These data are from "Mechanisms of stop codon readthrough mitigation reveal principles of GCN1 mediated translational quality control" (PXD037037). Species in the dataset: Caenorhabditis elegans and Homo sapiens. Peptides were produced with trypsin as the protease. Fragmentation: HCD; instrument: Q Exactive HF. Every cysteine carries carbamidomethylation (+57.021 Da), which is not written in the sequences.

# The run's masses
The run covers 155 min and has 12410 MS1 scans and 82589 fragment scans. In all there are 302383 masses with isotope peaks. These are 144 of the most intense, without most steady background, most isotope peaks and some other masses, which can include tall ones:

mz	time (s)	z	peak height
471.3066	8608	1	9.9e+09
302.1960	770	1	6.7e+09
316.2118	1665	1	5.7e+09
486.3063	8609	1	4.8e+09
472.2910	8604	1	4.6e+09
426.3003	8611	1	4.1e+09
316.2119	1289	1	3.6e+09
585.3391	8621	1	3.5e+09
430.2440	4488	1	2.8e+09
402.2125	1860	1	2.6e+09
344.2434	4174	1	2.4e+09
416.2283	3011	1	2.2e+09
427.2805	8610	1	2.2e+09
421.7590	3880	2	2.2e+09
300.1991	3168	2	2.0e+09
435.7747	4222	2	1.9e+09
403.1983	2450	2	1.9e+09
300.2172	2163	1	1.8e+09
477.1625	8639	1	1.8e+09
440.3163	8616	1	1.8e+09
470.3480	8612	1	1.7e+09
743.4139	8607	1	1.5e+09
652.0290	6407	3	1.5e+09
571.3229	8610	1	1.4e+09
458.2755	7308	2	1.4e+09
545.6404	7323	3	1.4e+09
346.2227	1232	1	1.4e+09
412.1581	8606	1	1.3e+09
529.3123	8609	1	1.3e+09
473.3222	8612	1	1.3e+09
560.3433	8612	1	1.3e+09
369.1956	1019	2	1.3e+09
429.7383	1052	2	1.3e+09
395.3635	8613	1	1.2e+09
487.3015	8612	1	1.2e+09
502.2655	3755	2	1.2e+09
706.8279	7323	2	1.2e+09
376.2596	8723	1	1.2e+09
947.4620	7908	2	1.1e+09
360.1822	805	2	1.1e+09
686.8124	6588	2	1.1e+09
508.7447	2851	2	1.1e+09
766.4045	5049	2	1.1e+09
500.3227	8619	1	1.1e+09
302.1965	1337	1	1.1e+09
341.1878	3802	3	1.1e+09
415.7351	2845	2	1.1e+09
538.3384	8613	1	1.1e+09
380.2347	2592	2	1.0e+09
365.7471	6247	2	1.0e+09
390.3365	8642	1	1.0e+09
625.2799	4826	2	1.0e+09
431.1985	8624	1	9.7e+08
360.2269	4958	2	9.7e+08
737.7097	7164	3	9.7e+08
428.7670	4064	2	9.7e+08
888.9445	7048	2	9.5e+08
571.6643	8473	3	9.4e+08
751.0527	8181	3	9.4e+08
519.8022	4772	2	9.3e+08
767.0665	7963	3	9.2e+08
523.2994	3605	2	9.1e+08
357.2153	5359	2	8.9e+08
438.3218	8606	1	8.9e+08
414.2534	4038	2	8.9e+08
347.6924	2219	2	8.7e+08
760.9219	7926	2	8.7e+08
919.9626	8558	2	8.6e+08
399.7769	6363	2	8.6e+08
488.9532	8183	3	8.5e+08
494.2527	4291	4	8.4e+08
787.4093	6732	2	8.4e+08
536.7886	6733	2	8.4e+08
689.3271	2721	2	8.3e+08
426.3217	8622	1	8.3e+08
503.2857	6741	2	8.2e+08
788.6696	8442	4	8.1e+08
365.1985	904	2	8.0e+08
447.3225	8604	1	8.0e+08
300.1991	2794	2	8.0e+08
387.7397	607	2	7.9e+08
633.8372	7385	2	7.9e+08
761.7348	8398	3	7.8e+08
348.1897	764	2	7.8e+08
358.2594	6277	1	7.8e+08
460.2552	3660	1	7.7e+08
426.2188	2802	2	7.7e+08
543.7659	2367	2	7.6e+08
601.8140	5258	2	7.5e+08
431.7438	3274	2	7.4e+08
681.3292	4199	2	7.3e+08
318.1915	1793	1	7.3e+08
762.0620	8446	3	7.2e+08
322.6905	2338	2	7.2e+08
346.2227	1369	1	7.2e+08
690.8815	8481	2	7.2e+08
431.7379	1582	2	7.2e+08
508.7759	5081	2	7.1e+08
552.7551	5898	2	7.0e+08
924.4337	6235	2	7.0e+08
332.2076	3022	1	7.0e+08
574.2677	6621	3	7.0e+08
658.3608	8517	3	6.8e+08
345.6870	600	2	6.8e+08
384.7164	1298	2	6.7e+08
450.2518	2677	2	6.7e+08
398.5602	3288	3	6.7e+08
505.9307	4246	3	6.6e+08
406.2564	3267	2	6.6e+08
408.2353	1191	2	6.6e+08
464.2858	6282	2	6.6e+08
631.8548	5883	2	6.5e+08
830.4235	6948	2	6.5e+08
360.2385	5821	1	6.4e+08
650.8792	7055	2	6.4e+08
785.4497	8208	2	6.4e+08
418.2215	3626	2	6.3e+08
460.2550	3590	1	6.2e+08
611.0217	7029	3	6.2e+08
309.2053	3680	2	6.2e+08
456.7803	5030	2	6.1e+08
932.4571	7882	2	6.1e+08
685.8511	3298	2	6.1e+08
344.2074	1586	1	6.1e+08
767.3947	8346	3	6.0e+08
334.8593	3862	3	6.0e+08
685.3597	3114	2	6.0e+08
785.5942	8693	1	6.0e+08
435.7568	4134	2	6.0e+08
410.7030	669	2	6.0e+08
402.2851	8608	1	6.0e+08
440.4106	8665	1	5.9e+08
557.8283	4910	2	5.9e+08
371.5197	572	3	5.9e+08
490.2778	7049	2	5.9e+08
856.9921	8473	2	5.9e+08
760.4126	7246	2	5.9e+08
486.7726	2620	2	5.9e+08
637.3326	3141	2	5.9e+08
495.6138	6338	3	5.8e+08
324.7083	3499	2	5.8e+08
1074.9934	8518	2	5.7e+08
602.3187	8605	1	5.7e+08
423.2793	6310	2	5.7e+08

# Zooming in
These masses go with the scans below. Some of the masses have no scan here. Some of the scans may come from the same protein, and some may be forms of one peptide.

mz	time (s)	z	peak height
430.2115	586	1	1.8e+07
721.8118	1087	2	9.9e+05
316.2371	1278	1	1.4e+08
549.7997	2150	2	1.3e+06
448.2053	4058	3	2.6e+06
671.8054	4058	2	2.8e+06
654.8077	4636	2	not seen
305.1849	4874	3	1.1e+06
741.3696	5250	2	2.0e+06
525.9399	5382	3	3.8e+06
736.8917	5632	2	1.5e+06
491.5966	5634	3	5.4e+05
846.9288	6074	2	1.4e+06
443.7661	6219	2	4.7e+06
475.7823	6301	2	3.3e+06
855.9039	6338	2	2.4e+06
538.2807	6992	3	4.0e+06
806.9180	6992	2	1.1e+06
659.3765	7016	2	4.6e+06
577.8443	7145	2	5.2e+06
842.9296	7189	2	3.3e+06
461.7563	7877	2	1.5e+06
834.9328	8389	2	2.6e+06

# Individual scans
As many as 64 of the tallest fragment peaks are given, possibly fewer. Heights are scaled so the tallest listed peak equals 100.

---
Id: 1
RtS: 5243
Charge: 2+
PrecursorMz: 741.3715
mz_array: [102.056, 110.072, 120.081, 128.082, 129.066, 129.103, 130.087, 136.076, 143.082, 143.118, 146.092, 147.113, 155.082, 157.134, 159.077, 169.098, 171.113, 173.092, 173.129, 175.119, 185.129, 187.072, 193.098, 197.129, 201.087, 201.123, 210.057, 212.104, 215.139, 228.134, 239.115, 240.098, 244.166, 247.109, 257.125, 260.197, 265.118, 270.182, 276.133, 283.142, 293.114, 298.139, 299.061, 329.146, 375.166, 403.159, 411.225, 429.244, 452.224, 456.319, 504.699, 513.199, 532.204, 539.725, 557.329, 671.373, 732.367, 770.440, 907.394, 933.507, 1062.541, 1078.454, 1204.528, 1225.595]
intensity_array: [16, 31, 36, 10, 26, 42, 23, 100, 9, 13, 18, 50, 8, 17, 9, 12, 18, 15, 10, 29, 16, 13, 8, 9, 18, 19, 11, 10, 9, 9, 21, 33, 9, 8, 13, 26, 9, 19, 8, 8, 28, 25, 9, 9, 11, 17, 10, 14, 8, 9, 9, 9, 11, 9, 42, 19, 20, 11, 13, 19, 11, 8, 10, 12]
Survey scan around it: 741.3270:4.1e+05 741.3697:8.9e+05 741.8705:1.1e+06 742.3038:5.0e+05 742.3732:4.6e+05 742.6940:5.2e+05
Best candidate: QQYEYVNPAEIK - 99%
Source protein: Integrin alpha ina-1 (ina-1, Q03600)
Fragment matches: immonium E 102.056; y1-H2O 129.103; y1-NH3 130.087; immonium Y 136.076; y1 147.113; internal PA 169.098; internal AE-CO 173.092; internal AE 201.087; internal NP 212.104; b2-H2O 239.115; b2-NH3 240.098; b2 257.125; y2 260.197; internal YE-CO 265.118; internal NPA 283.142; internal YE 293.114; internal PAE 298.139; b3-NH3 403.159; internal PAEI 411.225; b4-NH3 532.204; y5 557.329; y6 671.373; precursor-H2O++ 732.367; y7 770.440; b7-H2O 907.394; y8 933.507; y9 1062.541; b10-H2O 1204.528

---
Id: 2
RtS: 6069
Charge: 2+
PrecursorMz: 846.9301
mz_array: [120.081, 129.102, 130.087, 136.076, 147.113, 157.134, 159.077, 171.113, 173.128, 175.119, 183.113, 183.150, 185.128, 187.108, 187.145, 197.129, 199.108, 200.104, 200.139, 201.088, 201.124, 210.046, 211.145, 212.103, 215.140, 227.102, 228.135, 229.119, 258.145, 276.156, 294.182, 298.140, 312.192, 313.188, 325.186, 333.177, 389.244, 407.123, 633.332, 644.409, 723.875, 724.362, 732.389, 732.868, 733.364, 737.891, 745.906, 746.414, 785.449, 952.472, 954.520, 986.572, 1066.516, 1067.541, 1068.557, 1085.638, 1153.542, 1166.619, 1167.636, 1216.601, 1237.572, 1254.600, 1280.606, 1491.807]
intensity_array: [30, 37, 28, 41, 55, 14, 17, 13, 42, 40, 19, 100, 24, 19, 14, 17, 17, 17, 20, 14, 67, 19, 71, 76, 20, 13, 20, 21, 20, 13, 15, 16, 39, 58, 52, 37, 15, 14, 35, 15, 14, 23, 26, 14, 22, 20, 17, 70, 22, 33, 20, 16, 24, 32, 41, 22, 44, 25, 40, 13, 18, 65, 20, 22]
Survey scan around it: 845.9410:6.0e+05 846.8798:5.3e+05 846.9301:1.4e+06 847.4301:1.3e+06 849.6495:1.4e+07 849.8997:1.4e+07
Best candidate: DIPLTSNGYVSNVGEK - 99%
Source protein: Integrin alpha ina-1 (ina-1, Q03600)
Fragment matches: y1-H2O 129.102; y1-NH3 130.087; immonium Y 136.076; y1 147.113; a2 201.124; b2 229.119; y2-H2O 258.145; y2 276.156; internal PLT-H2O 294.182; internal PLT 312.192; y3 333.177; y7 732.389; y14++ 732.868; y14++ isotope 733.364; y9 952.472; y10 1066.516; y11 1153.542; y12-NH3 1237.572; y12 1254.600

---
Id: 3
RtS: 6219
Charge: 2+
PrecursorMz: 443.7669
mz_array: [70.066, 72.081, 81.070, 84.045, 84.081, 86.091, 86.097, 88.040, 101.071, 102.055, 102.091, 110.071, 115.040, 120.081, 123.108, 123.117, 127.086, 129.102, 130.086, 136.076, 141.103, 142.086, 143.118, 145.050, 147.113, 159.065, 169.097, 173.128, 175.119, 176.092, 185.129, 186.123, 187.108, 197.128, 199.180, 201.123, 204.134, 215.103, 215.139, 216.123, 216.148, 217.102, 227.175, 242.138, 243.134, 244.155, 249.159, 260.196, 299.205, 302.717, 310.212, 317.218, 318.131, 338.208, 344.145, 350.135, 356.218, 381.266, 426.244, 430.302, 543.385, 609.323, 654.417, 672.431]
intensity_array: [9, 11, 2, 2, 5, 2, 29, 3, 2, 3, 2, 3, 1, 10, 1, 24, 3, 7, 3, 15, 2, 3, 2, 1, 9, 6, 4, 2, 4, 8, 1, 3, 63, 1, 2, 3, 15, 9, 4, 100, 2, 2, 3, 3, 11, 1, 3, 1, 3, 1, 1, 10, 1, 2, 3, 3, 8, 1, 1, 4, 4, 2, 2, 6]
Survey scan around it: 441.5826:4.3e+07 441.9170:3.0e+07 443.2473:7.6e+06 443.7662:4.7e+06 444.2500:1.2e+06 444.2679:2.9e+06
Best candidate: DVELLIGK - 99%
Source protein: Major facilitator superfamily (MFS) profile domain-containing protein (CELE_F53H8.3, Q20734)
Fragment matches: immonium V 72.081; immonium E-H2O 84.045; immonium K-NH3 84.081; immonium L/I 86.097; a1 88.040; immonium E 102.055; y1-H2O 129.102; y1-NH3 130.086; y1 147.113; y2-H2O 186.123; a2 187.108; y2 204.134; b2 215.103; y3 317.218; internal ELL-H2O 338.208; b3 344.145; internal ELL 356.218; y4 430.302; y5 543.385; y6-H2O 654.417; y6 672.431

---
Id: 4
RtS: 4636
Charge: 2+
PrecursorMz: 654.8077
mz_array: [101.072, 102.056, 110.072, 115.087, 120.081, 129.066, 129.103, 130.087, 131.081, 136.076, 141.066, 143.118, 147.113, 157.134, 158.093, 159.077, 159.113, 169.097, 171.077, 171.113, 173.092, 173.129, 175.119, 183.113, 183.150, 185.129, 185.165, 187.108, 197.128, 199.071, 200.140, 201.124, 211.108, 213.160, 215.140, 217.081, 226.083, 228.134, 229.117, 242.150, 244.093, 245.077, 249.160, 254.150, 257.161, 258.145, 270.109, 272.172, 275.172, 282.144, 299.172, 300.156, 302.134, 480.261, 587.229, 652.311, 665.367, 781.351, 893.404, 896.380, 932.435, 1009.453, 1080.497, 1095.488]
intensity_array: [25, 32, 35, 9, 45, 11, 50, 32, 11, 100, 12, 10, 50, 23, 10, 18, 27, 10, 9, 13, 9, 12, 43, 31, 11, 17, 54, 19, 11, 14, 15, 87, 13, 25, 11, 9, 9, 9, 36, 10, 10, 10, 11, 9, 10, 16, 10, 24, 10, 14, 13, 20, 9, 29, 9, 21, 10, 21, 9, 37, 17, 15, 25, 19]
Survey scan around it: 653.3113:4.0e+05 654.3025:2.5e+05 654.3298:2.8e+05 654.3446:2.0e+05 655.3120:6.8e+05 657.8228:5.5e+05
Best candidate: EVALDEGDGTFR - 99%
Source protein: Major facilitator superfamily (MFS) profile domain-containing protein (CELE_F53H8.3, Q20734)
Fragment matches: a1 102.056; immonium F 120.081; y1-NH3 158.093; y1 175.119; a2 201.124; b2-H2O 211.108; b2 229.117; b3-H2O 282.144; b3 300.156; y4 480.261; y6 652.311; y7 781.351; y8 896.380; y9 1009.453; y10 1080.497

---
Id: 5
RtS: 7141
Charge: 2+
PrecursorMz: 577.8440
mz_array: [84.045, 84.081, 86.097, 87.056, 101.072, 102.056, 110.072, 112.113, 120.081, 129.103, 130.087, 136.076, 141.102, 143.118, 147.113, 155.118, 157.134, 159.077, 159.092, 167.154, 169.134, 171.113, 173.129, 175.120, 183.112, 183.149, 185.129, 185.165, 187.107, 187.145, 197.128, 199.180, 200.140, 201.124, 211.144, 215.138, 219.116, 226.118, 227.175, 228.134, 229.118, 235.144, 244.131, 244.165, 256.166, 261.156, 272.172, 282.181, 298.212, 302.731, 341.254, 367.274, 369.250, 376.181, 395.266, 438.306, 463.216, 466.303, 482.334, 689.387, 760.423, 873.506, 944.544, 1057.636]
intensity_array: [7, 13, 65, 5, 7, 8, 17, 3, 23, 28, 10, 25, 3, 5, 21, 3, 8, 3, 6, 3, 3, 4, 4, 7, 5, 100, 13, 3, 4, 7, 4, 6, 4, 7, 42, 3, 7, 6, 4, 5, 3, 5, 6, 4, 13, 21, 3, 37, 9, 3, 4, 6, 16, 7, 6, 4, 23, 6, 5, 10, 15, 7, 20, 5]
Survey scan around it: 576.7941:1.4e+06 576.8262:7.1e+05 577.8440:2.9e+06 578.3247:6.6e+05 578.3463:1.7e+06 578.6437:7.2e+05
Best candidate: PIALALISDNK - 99%
Source protein: Myb-binding protein 1A-like protein (CELE_R02F2.7, Q21649)
Fragment matches: immonium K-NH3 84.081; immonium L/I 86.097; immonium N 87.056; y1-H2O 129.103; y1-NH3 130.087; y1 147.113; internal IA-CO 157.134; internal IS-CO 173.129; internal IS-H2O 183.112; a2 183.149; internal IA 185.129; internal LI-CO 199.180; internal IS 201.124; b2 211.144; internal LI 227.175; y2-NH3 244.131; internal ALA 256.166; y2 261.156; b3 282.181; internal IAL 298.212; a4 367.274; internal IALA 369.250; y3 376.181; b4 395.266; a5 438.306; y4 463.216; b5 466.303; y6 689.387; y7 760.423; y8 873.506; y9 944.544; y10 1057.636

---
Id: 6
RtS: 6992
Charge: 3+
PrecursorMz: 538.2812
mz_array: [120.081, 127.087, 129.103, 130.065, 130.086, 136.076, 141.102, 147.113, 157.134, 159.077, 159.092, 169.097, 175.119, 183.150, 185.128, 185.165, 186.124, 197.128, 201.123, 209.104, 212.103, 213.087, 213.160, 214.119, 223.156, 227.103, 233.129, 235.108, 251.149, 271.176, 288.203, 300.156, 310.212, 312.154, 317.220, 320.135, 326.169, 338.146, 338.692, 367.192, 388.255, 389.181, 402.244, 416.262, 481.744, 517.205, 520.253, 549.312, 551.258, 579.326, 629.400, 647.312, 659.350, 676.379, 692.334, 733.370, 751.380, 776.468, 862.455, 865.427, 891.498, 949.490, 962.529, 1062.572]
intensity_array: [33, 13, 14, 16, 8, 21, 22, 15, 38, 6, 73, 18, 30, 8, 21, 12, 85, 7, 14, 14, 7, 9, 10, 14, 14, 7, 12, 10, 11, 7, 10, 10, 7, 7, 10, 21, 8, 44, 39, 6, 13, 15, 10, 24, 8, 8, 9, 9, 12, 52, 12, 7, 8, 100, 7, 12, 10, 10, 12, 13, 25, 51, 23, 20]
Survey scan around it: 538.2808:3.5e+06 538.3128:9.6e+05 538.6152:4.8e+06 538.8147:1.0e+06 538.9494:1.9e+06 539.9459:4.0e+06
Best candidate: NVEAHISWPYQLR - 99%
Source protein: Integrin alpha ina-1 (ina-1, Q03600)
Fragment matches: immonium Y 136.076; immonium W 159.092; y1 175.119; a2 186.124; internal IS 201.123; internal AH 209.104; b2 214.119; internal HI-CO 223.156; internal HI 251.149; y2-NH3 271.176; y2 288.203; internal VEA 300.156; internal EAH-H2O 320.135; internal EAH 338.146; y5++ 338.692; internal PYQ 389.181; y3 416.262; b5 551.258; y4 579.326; b6-NH3 647.312; y5-NH3 659.350; y5 676.379; b7-H2O 733.370; b7 751.380; y6 862.455; y7 949.490; y8 1062.572

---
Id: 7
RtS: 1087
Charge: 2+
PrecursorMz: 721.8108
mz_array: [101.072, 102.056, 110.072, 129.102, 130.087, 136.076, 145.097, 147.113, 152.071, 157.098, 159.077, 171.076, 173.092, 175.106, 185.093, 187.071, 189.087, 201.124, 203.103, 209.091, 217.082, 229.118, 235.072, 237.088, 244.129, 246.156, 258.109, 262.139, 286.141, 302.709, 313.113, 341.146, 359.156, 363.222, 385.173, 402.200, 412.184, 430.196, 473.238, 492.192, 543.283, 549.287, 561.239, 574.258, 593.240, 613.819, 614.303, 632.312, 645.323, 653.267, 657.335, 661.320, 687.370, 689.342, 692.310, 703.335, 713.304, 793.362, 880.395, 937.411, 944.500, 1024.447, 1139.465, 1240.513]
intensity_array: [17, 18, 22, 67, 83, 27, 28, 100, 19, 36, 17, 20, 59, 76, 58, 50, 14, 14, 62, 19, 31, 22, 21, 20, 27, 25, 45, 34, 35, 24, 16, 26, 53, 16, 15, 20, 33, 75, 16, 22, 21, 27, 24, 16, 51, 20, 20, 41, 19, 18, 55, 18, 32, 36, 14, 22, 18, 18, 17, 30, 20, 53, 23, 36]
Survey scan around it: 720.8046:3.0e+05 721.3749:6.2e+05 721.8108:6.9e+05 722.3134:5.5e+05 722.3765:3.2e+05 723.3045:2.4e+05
Best candidate: TTTDSGSTVTDDDK - 99%
Source protein: Conserved oligomeric Golgi complex subunit 2 (cogc-2, Q21444)
Fragment matches: y1-H2O 129.102; y1-NH3 130.087; y1 147.113; internal ST-H2O 171.076; a2 175.106; b2-H2O 185.093; internal ST 189.087; internal TV 201.124; b2 203.103; internal TD 217.082; y2-H2O 244.129; y2 262.139; b3-H2O 286.141; y3-H2O 359.156; y4 492.192; y11-H2O++ 561.239; y5 593.240; y6 692.310; precursor-NH3++ 713.304; y7 793.362; y8 880.395; y9 937.411; y10 1024.447; y11 1139.465; y12 1240.513

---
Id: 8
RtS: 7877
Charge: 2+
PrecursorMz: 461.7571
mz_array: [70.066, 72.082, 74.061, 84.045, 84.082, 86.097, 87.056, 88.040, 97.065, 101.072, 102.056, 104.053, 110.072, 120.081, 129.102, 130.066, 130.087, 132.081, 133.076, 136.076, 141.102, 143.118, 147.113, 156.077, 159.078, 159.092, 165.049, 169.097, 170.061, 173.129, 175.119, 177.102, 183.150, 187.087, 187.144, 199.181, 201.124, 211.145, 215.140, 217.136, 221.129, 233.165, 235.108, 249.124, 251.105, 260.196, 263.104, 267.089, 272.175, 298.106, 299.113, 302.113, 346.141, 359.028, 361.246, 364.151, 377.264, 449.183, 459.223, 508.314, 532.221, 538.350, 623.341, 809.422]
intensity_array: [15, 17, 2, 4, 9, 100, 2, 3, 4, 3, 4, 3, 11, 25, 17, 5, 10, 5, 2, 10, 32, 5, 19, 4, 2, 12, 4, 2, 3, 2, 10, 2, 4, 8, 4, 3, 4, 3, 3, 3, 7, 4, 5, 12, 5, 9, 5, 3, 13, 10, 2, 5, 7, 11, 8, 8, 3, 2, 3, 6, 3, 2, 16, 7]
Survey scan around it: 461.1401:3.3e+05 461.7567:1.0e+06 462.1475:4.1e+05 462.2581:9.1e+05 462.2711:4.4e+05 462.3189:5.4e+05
Best candidate: LWDFTLK - 98%
Source protein: Conserved oligomeric Golgi complex subunit 2 (cogc-2, Q21444)
Fragment matches: immonium T 74.061; immonium K-NH3 84.082; immonium L/I 86.097; immonium D 88.040; immonium F 120.081; y1-H2O 129.102; y1-NH3 130.087; y1 147.113; immonium W 159.092; internal TL-CO 187.144; internal TL 215.140; internal FT-CO 221.129; internal DF-CO 235.108; internal FT 249.124; y2 260.196; internal DF 263.104; a2 272.175; internal WD 302.113; internal DFT-H2O 346.141; y3 361.246; internal DFT 364.151; internal WDF 449.183; y4 508.314; y5 623.341; y6 809.422

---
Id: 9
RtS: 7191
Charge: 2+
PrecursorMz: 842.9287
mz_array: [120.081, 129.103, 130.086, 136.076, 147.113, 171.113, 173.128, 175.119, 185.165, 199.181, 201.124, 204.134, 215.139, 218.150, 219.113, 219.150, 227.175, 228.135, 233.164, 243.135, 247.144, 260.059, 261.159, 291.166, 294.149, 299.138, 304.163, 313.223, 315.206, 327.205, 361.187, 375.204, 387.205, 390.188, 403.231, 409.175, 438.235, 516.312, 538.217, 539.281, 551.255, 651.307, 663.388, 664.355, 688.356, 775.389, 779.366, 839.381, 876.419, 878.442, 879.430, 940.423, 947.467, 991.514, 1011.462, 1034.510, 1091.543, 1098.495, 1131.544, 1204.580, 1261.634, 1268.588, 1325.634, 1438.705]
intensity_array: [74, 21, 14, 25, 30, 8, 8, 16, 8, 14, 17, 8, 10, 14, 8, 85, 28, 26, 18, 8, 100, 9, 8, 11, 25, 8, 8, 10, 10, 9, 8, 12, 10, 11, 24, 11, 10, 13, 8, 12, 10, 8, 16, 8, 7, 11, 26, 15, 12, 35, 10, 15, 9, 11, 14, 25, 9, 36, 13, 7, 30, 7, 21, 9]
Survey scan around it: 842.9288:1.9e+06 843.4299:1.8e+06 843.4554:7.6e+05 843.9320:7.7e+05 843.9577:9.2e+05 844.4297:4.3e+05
Best candidate: VFIGGLSATSTLEDM[+15.9949]K - 99%
Source protein: RNA-binding protein Musashi homolog 1 (msi-1, G5EFS2)
Fragment matches: immonium F 120.081; y1-H2O 129.103; y1-NH3 130.086; y1 147.113; internal IG 171.113; internal LS-CO 173.128; internal LS 201.124; internal TL 215.139; a2 219.150; internal IGG 228.135; internal FI-CO 233.164; internal LE 243.135; b2 247.144; internal FI 261.159; y2 294.149; internal FIGG 375.204; y3 409.175; y4 538.217; y5 651.307; y6-CH4SO 688.356; y7 839.381; y8 940.423; y9-CH4SO 947.467; y9 1011.462; y10 1098.495; y13-CH4SO 1261.634; y12 1268.588; y13 1325.634; y14 1438.705

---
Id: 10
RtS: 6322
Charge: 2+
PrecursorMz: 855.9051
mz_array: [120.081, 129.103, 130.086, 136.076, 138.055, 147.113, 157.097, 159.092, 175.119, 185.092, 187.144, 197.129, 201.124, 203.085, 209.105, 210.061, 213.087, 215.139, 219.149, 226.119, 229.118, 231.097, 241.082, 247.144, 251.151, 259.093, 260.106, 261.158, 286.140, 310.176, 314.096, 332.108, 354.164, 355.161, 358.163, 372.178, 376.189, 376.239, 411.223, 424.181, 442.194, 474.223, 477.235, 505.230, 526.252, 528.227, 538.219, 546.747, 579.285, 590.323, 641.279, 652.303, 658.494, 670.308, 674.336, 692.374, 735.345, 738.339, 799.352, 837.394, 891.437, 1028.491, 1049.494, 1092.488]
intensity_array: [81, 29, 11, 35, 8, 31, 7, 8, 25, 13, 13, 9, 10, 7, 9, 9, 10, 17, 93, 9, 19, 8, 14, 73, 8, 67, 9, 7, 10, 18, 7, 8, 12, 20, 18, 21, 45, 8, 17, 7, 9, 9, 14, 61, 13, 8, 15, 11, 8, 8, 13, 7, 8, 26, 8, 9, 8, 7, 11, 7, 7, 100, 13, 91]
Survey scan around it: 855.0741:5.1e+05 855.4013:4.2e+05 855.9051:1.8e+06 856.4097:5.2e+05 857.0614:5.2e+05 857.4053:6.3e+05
Best candidate: FVEEIPGAESIDEM[+15.9949]K at M+1 - 99%
Source protein: Myb-binding protein 1A-like protein (CELE_R02F2.7, Q21649)
Fragment matches: immonium F 120.081; y1-H2O 129.103; y1-NH3 130.086; y1 147.113; a2 219.149; internal PGA 226.119; b2 247.144; internal EEI-H2O 354.164; internal PGAE 355.161; internal VEE 358.163; internal EEI 372.178; b3 376.189; internal PGAES 442.194; y4-CH4SO 474.223; a4 477.235; b4 505.230; y4 538.219; y10++ 546.747; y6-CH4SO 674.336; y6 738.339; y10-CH4SO 1028.491; y10 1092.488

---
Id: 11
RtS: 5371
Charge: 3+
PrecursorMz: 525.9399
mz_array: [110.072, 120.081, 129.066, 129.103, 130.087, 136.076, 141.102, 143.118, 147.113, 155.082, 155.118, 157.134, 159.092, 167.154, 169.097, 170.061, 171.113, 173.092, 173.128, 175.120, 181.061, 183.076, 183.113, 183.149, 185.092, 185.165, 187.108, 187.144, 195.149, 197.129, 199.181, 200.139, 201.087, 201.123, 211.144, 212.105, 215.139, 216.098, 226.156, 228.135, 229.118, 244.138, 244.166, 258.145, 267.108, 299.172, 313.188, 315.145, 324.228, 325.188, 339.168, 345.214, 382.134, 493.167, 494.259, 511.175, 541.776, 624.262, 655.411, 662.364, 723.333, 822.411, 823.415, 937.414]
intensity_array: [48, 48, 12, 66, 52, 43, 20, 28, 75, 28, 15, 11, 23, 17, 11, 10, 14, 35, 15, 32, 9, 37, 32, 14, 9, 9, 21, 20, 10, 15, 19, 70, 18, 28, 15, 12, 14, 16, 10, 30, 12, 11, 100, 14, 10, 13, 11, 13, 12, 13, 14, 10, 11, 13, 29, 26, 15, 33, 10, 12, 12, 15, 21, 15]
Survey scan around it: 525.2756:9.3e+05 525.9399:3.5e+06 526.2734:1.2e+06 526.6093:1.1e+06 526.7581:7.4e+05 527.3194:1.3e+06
Best candidate: EDHELPAEVQALPK - 90%
Source protein: tRNA-dihydrouridine(47) synthase [NAD(P)(+)] (CELE_Y37E11B.5, Q9TYN2)
Fragment matches: immonium H 110.072; y1-H2O 129.103; y1-NH3 130.087; y1 147.113; y2-H2O 226.156; y2 244.166; internal VQA 299.172; internal QAL 313.188; b3 382.134; b4-H2O 493.167; b4 511.175; b5 624.262; y6 655.411

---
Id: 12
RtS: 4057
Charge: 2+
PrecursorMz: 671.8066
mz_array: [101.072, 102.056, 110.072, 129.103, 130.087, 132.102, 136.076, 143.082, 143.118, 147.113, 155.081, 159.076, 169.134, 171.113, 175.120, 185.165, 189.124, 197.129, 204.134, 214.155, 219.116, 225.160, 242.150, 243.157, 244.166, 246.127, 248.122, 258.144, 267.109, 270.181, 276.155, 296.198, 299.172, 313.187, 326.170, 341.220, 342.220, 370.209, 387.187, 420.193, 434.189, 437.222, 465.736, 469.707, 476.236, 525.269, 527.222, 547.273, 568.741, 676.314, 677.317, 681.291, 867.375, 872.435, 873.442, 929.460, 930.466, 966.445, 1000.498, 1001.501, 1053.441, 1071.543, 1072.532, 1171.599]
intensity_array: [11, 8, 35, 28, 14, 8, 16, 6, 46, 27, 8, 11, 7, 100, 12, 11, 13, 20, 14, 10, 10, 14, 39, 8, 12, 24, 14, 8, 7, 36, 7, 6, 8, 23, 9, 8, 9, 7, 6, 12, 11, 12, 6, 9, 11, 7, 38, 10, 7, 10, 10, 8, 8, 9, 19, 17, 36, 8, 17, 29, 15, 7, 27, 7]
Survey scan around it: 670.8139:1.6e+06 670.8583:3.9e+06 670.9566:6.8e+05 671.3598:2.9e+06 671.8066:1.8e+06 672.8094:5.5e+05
Best candidate: HEREEWADTGL - 99%
Source protein: Integrin alpha ina-1 (ina-1, Q03600)
Fragment matches: immonium E 102.056; immonium H 110.072; y1 132.102; y2-H2O 171.113; y2 189.124; b2 267.109; y4-H2O 387.187; b6++ 434.189; b7++ 469.707; y5 476.236; b8++ 527.222; b9-H2O++ 568.741; b5 681.291; b6 867.375; b8 1053.441

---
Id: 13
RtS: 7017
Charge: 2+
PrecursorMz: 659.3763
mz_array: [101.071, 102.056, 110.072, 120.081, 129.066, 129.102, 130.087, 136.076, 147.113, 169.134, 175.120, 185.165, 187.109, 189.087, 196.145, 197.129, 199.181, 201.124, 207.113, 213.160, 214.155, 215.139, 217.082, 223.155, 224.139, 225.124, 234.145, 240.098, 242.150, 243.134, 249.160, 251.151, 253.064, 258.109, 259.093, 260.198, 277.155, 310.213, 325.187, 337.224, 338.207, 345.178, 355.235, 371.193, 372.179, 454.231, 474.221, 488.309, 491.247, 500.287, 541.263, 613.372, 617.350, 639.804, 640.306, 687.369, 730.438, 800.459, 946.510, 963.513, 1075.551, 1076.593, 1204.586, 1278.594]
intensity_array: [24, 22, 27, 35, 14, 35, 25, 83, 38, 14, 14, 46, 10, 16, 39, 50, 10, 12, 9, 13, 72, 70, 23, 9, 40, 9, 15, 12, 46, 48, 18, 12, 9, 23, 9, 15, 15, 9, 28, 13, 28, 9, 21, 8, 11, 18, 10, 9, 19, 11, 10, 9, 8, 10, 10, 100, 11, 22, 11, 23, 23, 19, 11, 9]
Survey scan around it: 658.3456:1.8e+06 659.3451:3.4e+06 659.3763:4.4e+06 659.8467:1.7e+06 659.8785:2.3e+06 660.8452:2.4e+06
Best candidate: QLIYLPVQESK - 99%
Source protein: Integrin alpha ina-1 (ina-1, Q03600)
Fragment matches: a1 101.071; immonium E 102.056; y1-H2O 129.102; y1-NH3 130.087; immonium Y 136.076; y1 147.113; internal PV-CO 169.134; internal ES-CO 189.087; internal PV 197.129; a2 214.155; internal ES 217.082; b2-H2O 224.139; b2-NH3 225.124; y2 234.145; internal QE-H2O 240.098; b2 242.150; internal IY-CO 249.160; internal QE 258.109; internal IY 277.155; internal LPV 310.213; internal PVQ 325.187; b3-H2O 337.224; b3-NH3 338.207; y3-H2O 345.178; b3 355.235; internal PVQE 454.231; y4-NH3 474.221; y4 491.247; b4-H2O 500.287; internal PVQES 541.263; b5-H2O 613.372; y6 687.369; y7 800.459; y8 963.513; y9 1076.593
Likely also present: IEESELEEVLK (2+), giving b2 243.134; y2 260.198; b3 372.179; y4 488.309; y5 617.350; y6 730.438; y8 946.510; y9 1075.551

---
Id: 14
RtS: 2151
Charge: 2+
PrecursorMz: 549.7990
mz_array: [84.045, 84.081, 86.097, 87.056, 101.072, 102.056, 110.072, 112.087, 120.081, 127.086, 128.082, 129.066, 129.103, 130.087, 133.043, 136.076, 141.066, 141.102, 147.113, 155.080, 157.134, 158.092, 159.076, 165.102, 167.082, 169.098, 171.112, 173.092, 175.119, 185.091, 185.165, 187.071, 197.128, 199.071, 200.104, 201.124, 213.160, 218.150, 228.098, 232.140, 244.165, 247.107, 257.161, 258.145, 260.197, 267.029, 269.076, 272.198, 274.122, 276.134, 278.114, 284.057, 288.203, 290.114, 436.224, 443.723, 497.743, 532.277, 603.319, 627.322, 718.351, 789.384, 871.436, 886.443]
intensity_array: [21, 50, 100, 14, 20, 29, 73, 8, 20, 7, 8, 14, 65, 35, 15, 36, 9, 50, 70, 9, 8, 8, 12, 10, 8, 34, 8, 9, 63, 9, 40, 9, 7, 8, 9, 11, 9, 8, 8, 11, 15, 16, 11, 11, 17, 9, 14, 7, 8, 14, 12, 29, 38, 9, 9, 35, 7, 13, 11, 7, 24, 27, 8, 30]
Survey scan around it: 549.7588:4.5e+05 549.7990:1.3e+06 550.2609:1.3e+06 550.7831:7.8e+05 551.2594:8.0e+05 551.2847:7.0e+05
Best candidate: VIPADNQSVR - 85%
Source protein: Mitochondrial thiamine pyrophosphate carrier (hpo-12, A3QMB9)
Fragment matches: immonium Q-NH3 84.045; immonium L/I 86.097; immonium N 87.056; immonium Q 101.072; immonium R-NH3 112.087; y1-NH3 158.092; y1 175.119; a2 185.165; b2 213.160; y2-NH3 257.161; y8++ 443.723; y5 603.319; y6 718.351; y7 789.384; y8 886.443

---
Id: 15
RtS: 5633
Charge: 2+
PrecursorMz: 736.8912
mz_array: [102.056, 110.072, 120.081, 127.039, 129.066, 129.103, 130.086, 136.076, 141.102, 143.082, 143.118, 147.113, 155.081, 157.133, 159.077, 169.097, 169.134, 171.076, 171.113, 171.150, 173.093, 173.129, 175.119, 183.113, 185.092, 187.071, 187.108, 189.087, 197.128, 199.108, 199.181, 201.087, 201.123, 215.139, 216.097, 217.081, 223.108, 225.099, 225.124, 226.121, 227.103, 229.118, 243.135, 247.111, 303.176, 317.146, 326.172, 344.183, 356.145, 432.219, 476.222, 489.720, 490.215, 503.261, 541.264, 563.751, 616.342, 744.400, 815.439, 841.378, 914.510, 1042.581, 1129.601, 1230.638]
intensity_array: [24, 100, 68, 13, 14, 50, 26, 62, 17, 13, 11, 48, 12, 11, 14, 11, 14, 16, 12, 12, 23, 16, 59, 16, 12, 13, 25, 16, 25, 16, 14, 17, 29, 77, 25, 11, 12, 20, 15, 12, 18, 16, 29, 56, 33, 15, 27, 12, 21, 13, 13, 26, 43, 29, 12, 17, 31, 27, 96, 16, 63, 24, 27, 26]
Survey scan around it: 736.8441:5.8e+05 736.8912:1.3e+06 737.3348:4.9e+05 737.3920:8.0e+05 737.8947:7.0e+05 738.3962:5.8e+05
Best candidate: ELTSQVAQIAEQR - 99%
Source protein: Vacuolar protein sorting-associated protein 18 homolog (vps-18, Q23194)
Fragment matches: a1 102.056; y1 175.119; a2 215.139; b2-H2O 225.124; b2 243.135; y2 303.176; internal TSQ 317.146; b3-H2O 326.172; b3 344.183; y3 432.219; y4 503.261; b5-H2O 541.264; y5 616.342; y6 744.400; y7 815.439; y8 914.510; y9 1042.581; y10 1129.601; y11 1230.638

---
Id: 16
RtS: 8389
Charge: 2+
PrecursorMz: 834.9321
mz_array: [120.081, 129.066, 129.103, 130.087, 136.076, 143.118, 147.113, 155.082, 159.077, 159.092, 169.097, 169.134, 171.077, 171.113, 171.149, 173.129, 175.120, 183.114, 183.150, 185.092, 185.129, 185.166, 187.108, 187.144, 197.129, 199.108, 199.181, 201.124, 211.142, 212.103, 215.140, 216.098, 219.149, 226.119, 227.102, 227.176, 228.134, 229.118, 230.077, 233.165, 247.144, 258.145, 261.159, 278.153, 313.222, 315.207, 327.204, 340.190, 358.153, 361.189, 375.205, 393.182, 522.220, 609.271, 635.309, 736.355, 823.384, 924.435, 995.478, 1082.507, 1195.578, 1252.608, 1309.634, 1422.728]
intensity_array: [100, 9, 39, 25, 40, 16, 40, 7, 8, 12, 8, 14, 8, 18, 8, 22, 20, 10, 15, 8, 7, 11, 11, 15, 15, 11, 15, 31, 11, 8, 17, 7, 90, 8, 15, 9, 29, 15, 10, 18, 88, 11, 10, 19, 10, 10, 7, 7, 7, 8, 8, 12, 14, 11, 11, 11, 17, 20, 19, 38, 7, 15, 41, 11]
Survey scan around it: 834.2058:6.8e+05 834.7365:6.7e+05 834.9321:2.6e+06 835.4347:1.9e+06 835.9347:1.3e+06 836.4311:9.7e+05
Against scan 9, the neutral mass is about 15.99 Da lighter. Shared peaks include scan 9's b2 and y1. Moved by the same mass: scan 9's y2 to 278.153, y3 to 393.182, y4 to 522.220, y5 to 635.309, y7 to 823.384.
Best candidate: VFIGGLSATSTLEDMK - 99%
Source protein: RNA-binding protein Musashi homolog 1 (msi-1, G5EFS2)
Fragment matches: immonium F 120.081; y1-H2O 129.103; y1-NH3 130.087; internal IG-CO 143.118; y1 147.113; internal SA 159.077; internal IG 171.113; internal LS-CO 173.129; internal LS-H2O 183.114; internal TL-CO 187.144; internal TL-H2O 197.129; internal LS 201.124; internal TL 215.140; a2 219.149; internal IGG 228.134; internal FI-CO 233.165; b2 247.144; internal GLS 258.145; internal FI 261.159; y2 278.153; internal FIGG 375.205; y3 393.182; y4 522.220; y5 635.309; y6 736.355; y7 823.384; y8 924.435; y9 995.478; y10 1082.507; y11 1195.578; y12 1252.608; y13 1309.634; y14 1422.728

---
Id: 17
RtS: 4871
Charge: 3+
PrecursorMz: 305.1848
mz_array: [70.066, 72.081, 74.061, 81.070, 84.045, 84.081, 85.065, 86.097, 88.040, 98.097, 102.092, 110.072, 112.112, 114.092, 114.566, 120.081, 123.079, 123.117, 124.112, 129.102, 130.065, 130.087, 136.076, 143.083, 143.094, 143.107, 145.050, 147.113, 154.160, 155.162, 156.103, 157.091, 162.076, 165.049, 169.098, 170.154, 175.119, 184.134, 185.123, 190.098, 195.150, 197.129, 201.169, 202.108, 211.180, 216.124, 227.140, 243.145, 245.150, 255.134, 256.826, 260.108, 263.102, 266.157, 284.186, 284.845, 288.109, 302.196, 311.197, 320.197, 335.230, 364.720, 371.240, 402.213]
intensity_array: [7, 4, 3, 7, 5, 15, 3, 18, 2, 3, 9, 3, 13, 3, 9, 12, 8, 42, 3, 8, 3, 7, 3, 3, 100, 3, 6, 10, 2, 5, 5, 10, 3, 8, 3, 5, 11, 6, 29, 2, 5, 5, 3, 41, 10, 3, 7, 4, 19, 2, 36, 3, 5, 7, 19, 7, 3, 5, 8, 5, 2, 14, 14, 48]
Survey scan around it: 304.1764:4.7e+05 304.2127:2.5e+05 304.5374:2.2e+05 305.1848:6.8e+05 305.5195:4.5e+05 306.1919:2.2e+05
Best candidate: KNFHLVR - 30%
Source protein: Abnormal spindle-like microcephaly-associated protein (ASPM, Q8IZT6, Homo sapiens), if the peptide is right
Fragment matches: immonium V 72.081; immonium K-NH3 84.081; immonium L/I 86.097; immonium H 110.072; immonium F 120.081; y1 175.119; b2 243.145; b4-H2O++ 255.134

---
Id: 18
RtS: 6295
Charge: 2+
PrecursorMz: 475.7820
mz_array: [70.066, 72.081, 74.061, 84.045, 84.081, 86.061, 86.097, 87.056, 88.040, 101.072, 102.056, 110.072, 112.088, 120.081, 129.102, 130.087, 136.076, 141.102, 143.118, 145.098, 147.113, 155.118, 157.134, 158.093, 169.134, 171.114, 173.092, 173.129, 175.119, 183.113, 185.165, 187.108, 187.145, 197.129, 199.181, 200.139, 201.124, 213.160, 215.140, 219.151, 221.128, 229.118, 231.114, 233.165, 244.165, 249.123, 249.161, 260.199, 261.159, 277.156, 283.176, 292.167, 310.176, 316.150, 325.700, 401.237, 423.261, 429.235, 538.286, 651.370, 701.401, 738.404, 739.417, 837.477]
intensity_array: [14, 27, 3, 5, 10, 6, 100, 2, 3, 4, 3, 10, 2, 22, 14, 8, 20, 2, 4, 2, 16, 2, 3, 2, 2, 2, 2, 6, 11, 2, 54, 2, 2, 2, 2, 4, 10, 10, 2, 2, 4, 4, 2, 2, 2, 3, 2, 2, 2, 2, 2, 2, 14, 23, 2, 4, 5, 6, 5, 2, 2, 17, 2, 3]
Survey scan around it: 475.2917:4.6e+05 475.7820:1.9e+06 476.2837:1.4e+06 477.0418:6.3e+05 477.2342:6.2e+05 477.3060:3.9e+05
Best candidate: LVSLDLYK - 99%
Source protein: Ribose-phosphate pyrophosphokinase N-terminal domain-containing protein (CELE_W04G3.5, Q23166)
Fragment matches: immonium V 72.081; immonium K-NH3 84.081; immonium L/I 86.097; immonium D 88.040; y1-H2O 129.102; y1-NH3 130.087; immonium Y 136.076; y1 147.113; internal SL-CO 173.129; internal SL-H2O 183.113; a2 185.165; internal VS 187.108; internal SL 201.124; b2 213.160; internal LD 229.118; internal LY-CO 249.161; internal LY 277.156; y2-H2O 292.167; y2 310.176; internal SLD 316.150; y3 423.261; internal SLDL 429.235; y4 538.286; y5 651.370; y6 738.404; y7 837.477

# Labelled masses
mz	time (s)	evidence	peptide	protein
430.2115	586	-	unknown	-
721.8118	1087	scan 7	TTTDSGSTVTDDDK	cogc-2
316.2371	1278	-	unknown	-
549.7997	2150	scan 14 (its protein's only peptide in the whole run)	VIPADNQSVR	hpo-12 (rests on one peptide)
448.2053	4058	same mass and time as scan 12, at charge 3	HEREEWADTGL	ina-1
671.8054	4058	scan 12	HEREEWADTGL	ina-1
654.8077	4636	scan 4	EVALDEGDGTFR	Major facilitator superfamily (MFS) profile domain-containing protein (Q20734)
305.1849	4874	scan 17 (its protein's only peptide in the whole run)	KNFHLVR (only a guess)	ASPM, if the peptide is right (rests on one peptide)
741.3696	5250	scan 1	QQYEYVNPAEIK	ina-1
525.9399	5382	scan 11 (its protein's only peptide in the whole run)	EDHELPAEVQALPK	tRNA-dihydrouridine(47) synthase [NAD(P)(+)] (Q9TYN2) (rests on one peptide)
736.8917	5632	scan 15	ELTSQVAQIAEQR	vps-18
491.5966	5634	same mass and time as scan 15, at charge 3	ELTSQVAQIAEQR	vps-18
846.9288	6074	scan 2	DIPLTSNGYVSNVGEK	ina-1
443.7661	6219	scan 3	DVELLIGK	Major facilitator superfamily (MFS) profile domain-containing protein (Q20734)
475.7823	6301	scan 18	LVSLDLYK	Ribose-phosphate pyrophosphokinase N-terminal domain-containing protein (Q23166)
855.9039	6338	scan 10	FVEEIPGAESIDEM[+15.9949]K at M+1	Myb-binding protein 1A-like protein (Q21649)
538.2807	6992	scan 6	NVEAHISWPYQLR	ina-1
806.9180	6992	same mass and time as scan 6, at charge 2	NVEAHISWPYQLR	ina-1
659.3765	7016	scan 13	QLIYLPVQESK	ina-1
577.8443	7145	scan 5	PIALALISDNK	Myb-binding protein 1A-like protein (Q21649)
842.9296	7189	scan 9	VFIGGLSATSTLEDM[+15.9949]K	msi-1
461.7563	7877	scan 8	LWDFTLK	cogc-2
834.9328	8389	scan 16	VFIGGLSATSTLEDMK	msi-1

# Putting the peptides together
- Scans 1, 2, 6, 12 and 13: 5 peptides of Integrin alpha ina-1 (ina-1, Q03600). These scans cover residues 598-608, 681-696, 864-876, 912-923 and 1129-1139 of its 1139 residues.
- Scans 3 and 4: 2 peptides of Major facilitator superfamily (MFS) profile domain-containing protein (CELE_F53H8.3, Q20734). These scans cover residues 221-228 and 241-252 of its 509 residues.
- Scans 5 and 10: 2 peptides of Myb-binding protein 1A-like protein (CELE_R02F2.7, Q21649). These scans cover residues 34-44 and 478-492 of its 693 residues.
- Scans 7 and 8: 2 peptides of Conserved oligomeric Golgi complex subunit 2 (cogc-2, Q21444). These scans cover residues 422-428 and 611-624 of its 681 residues.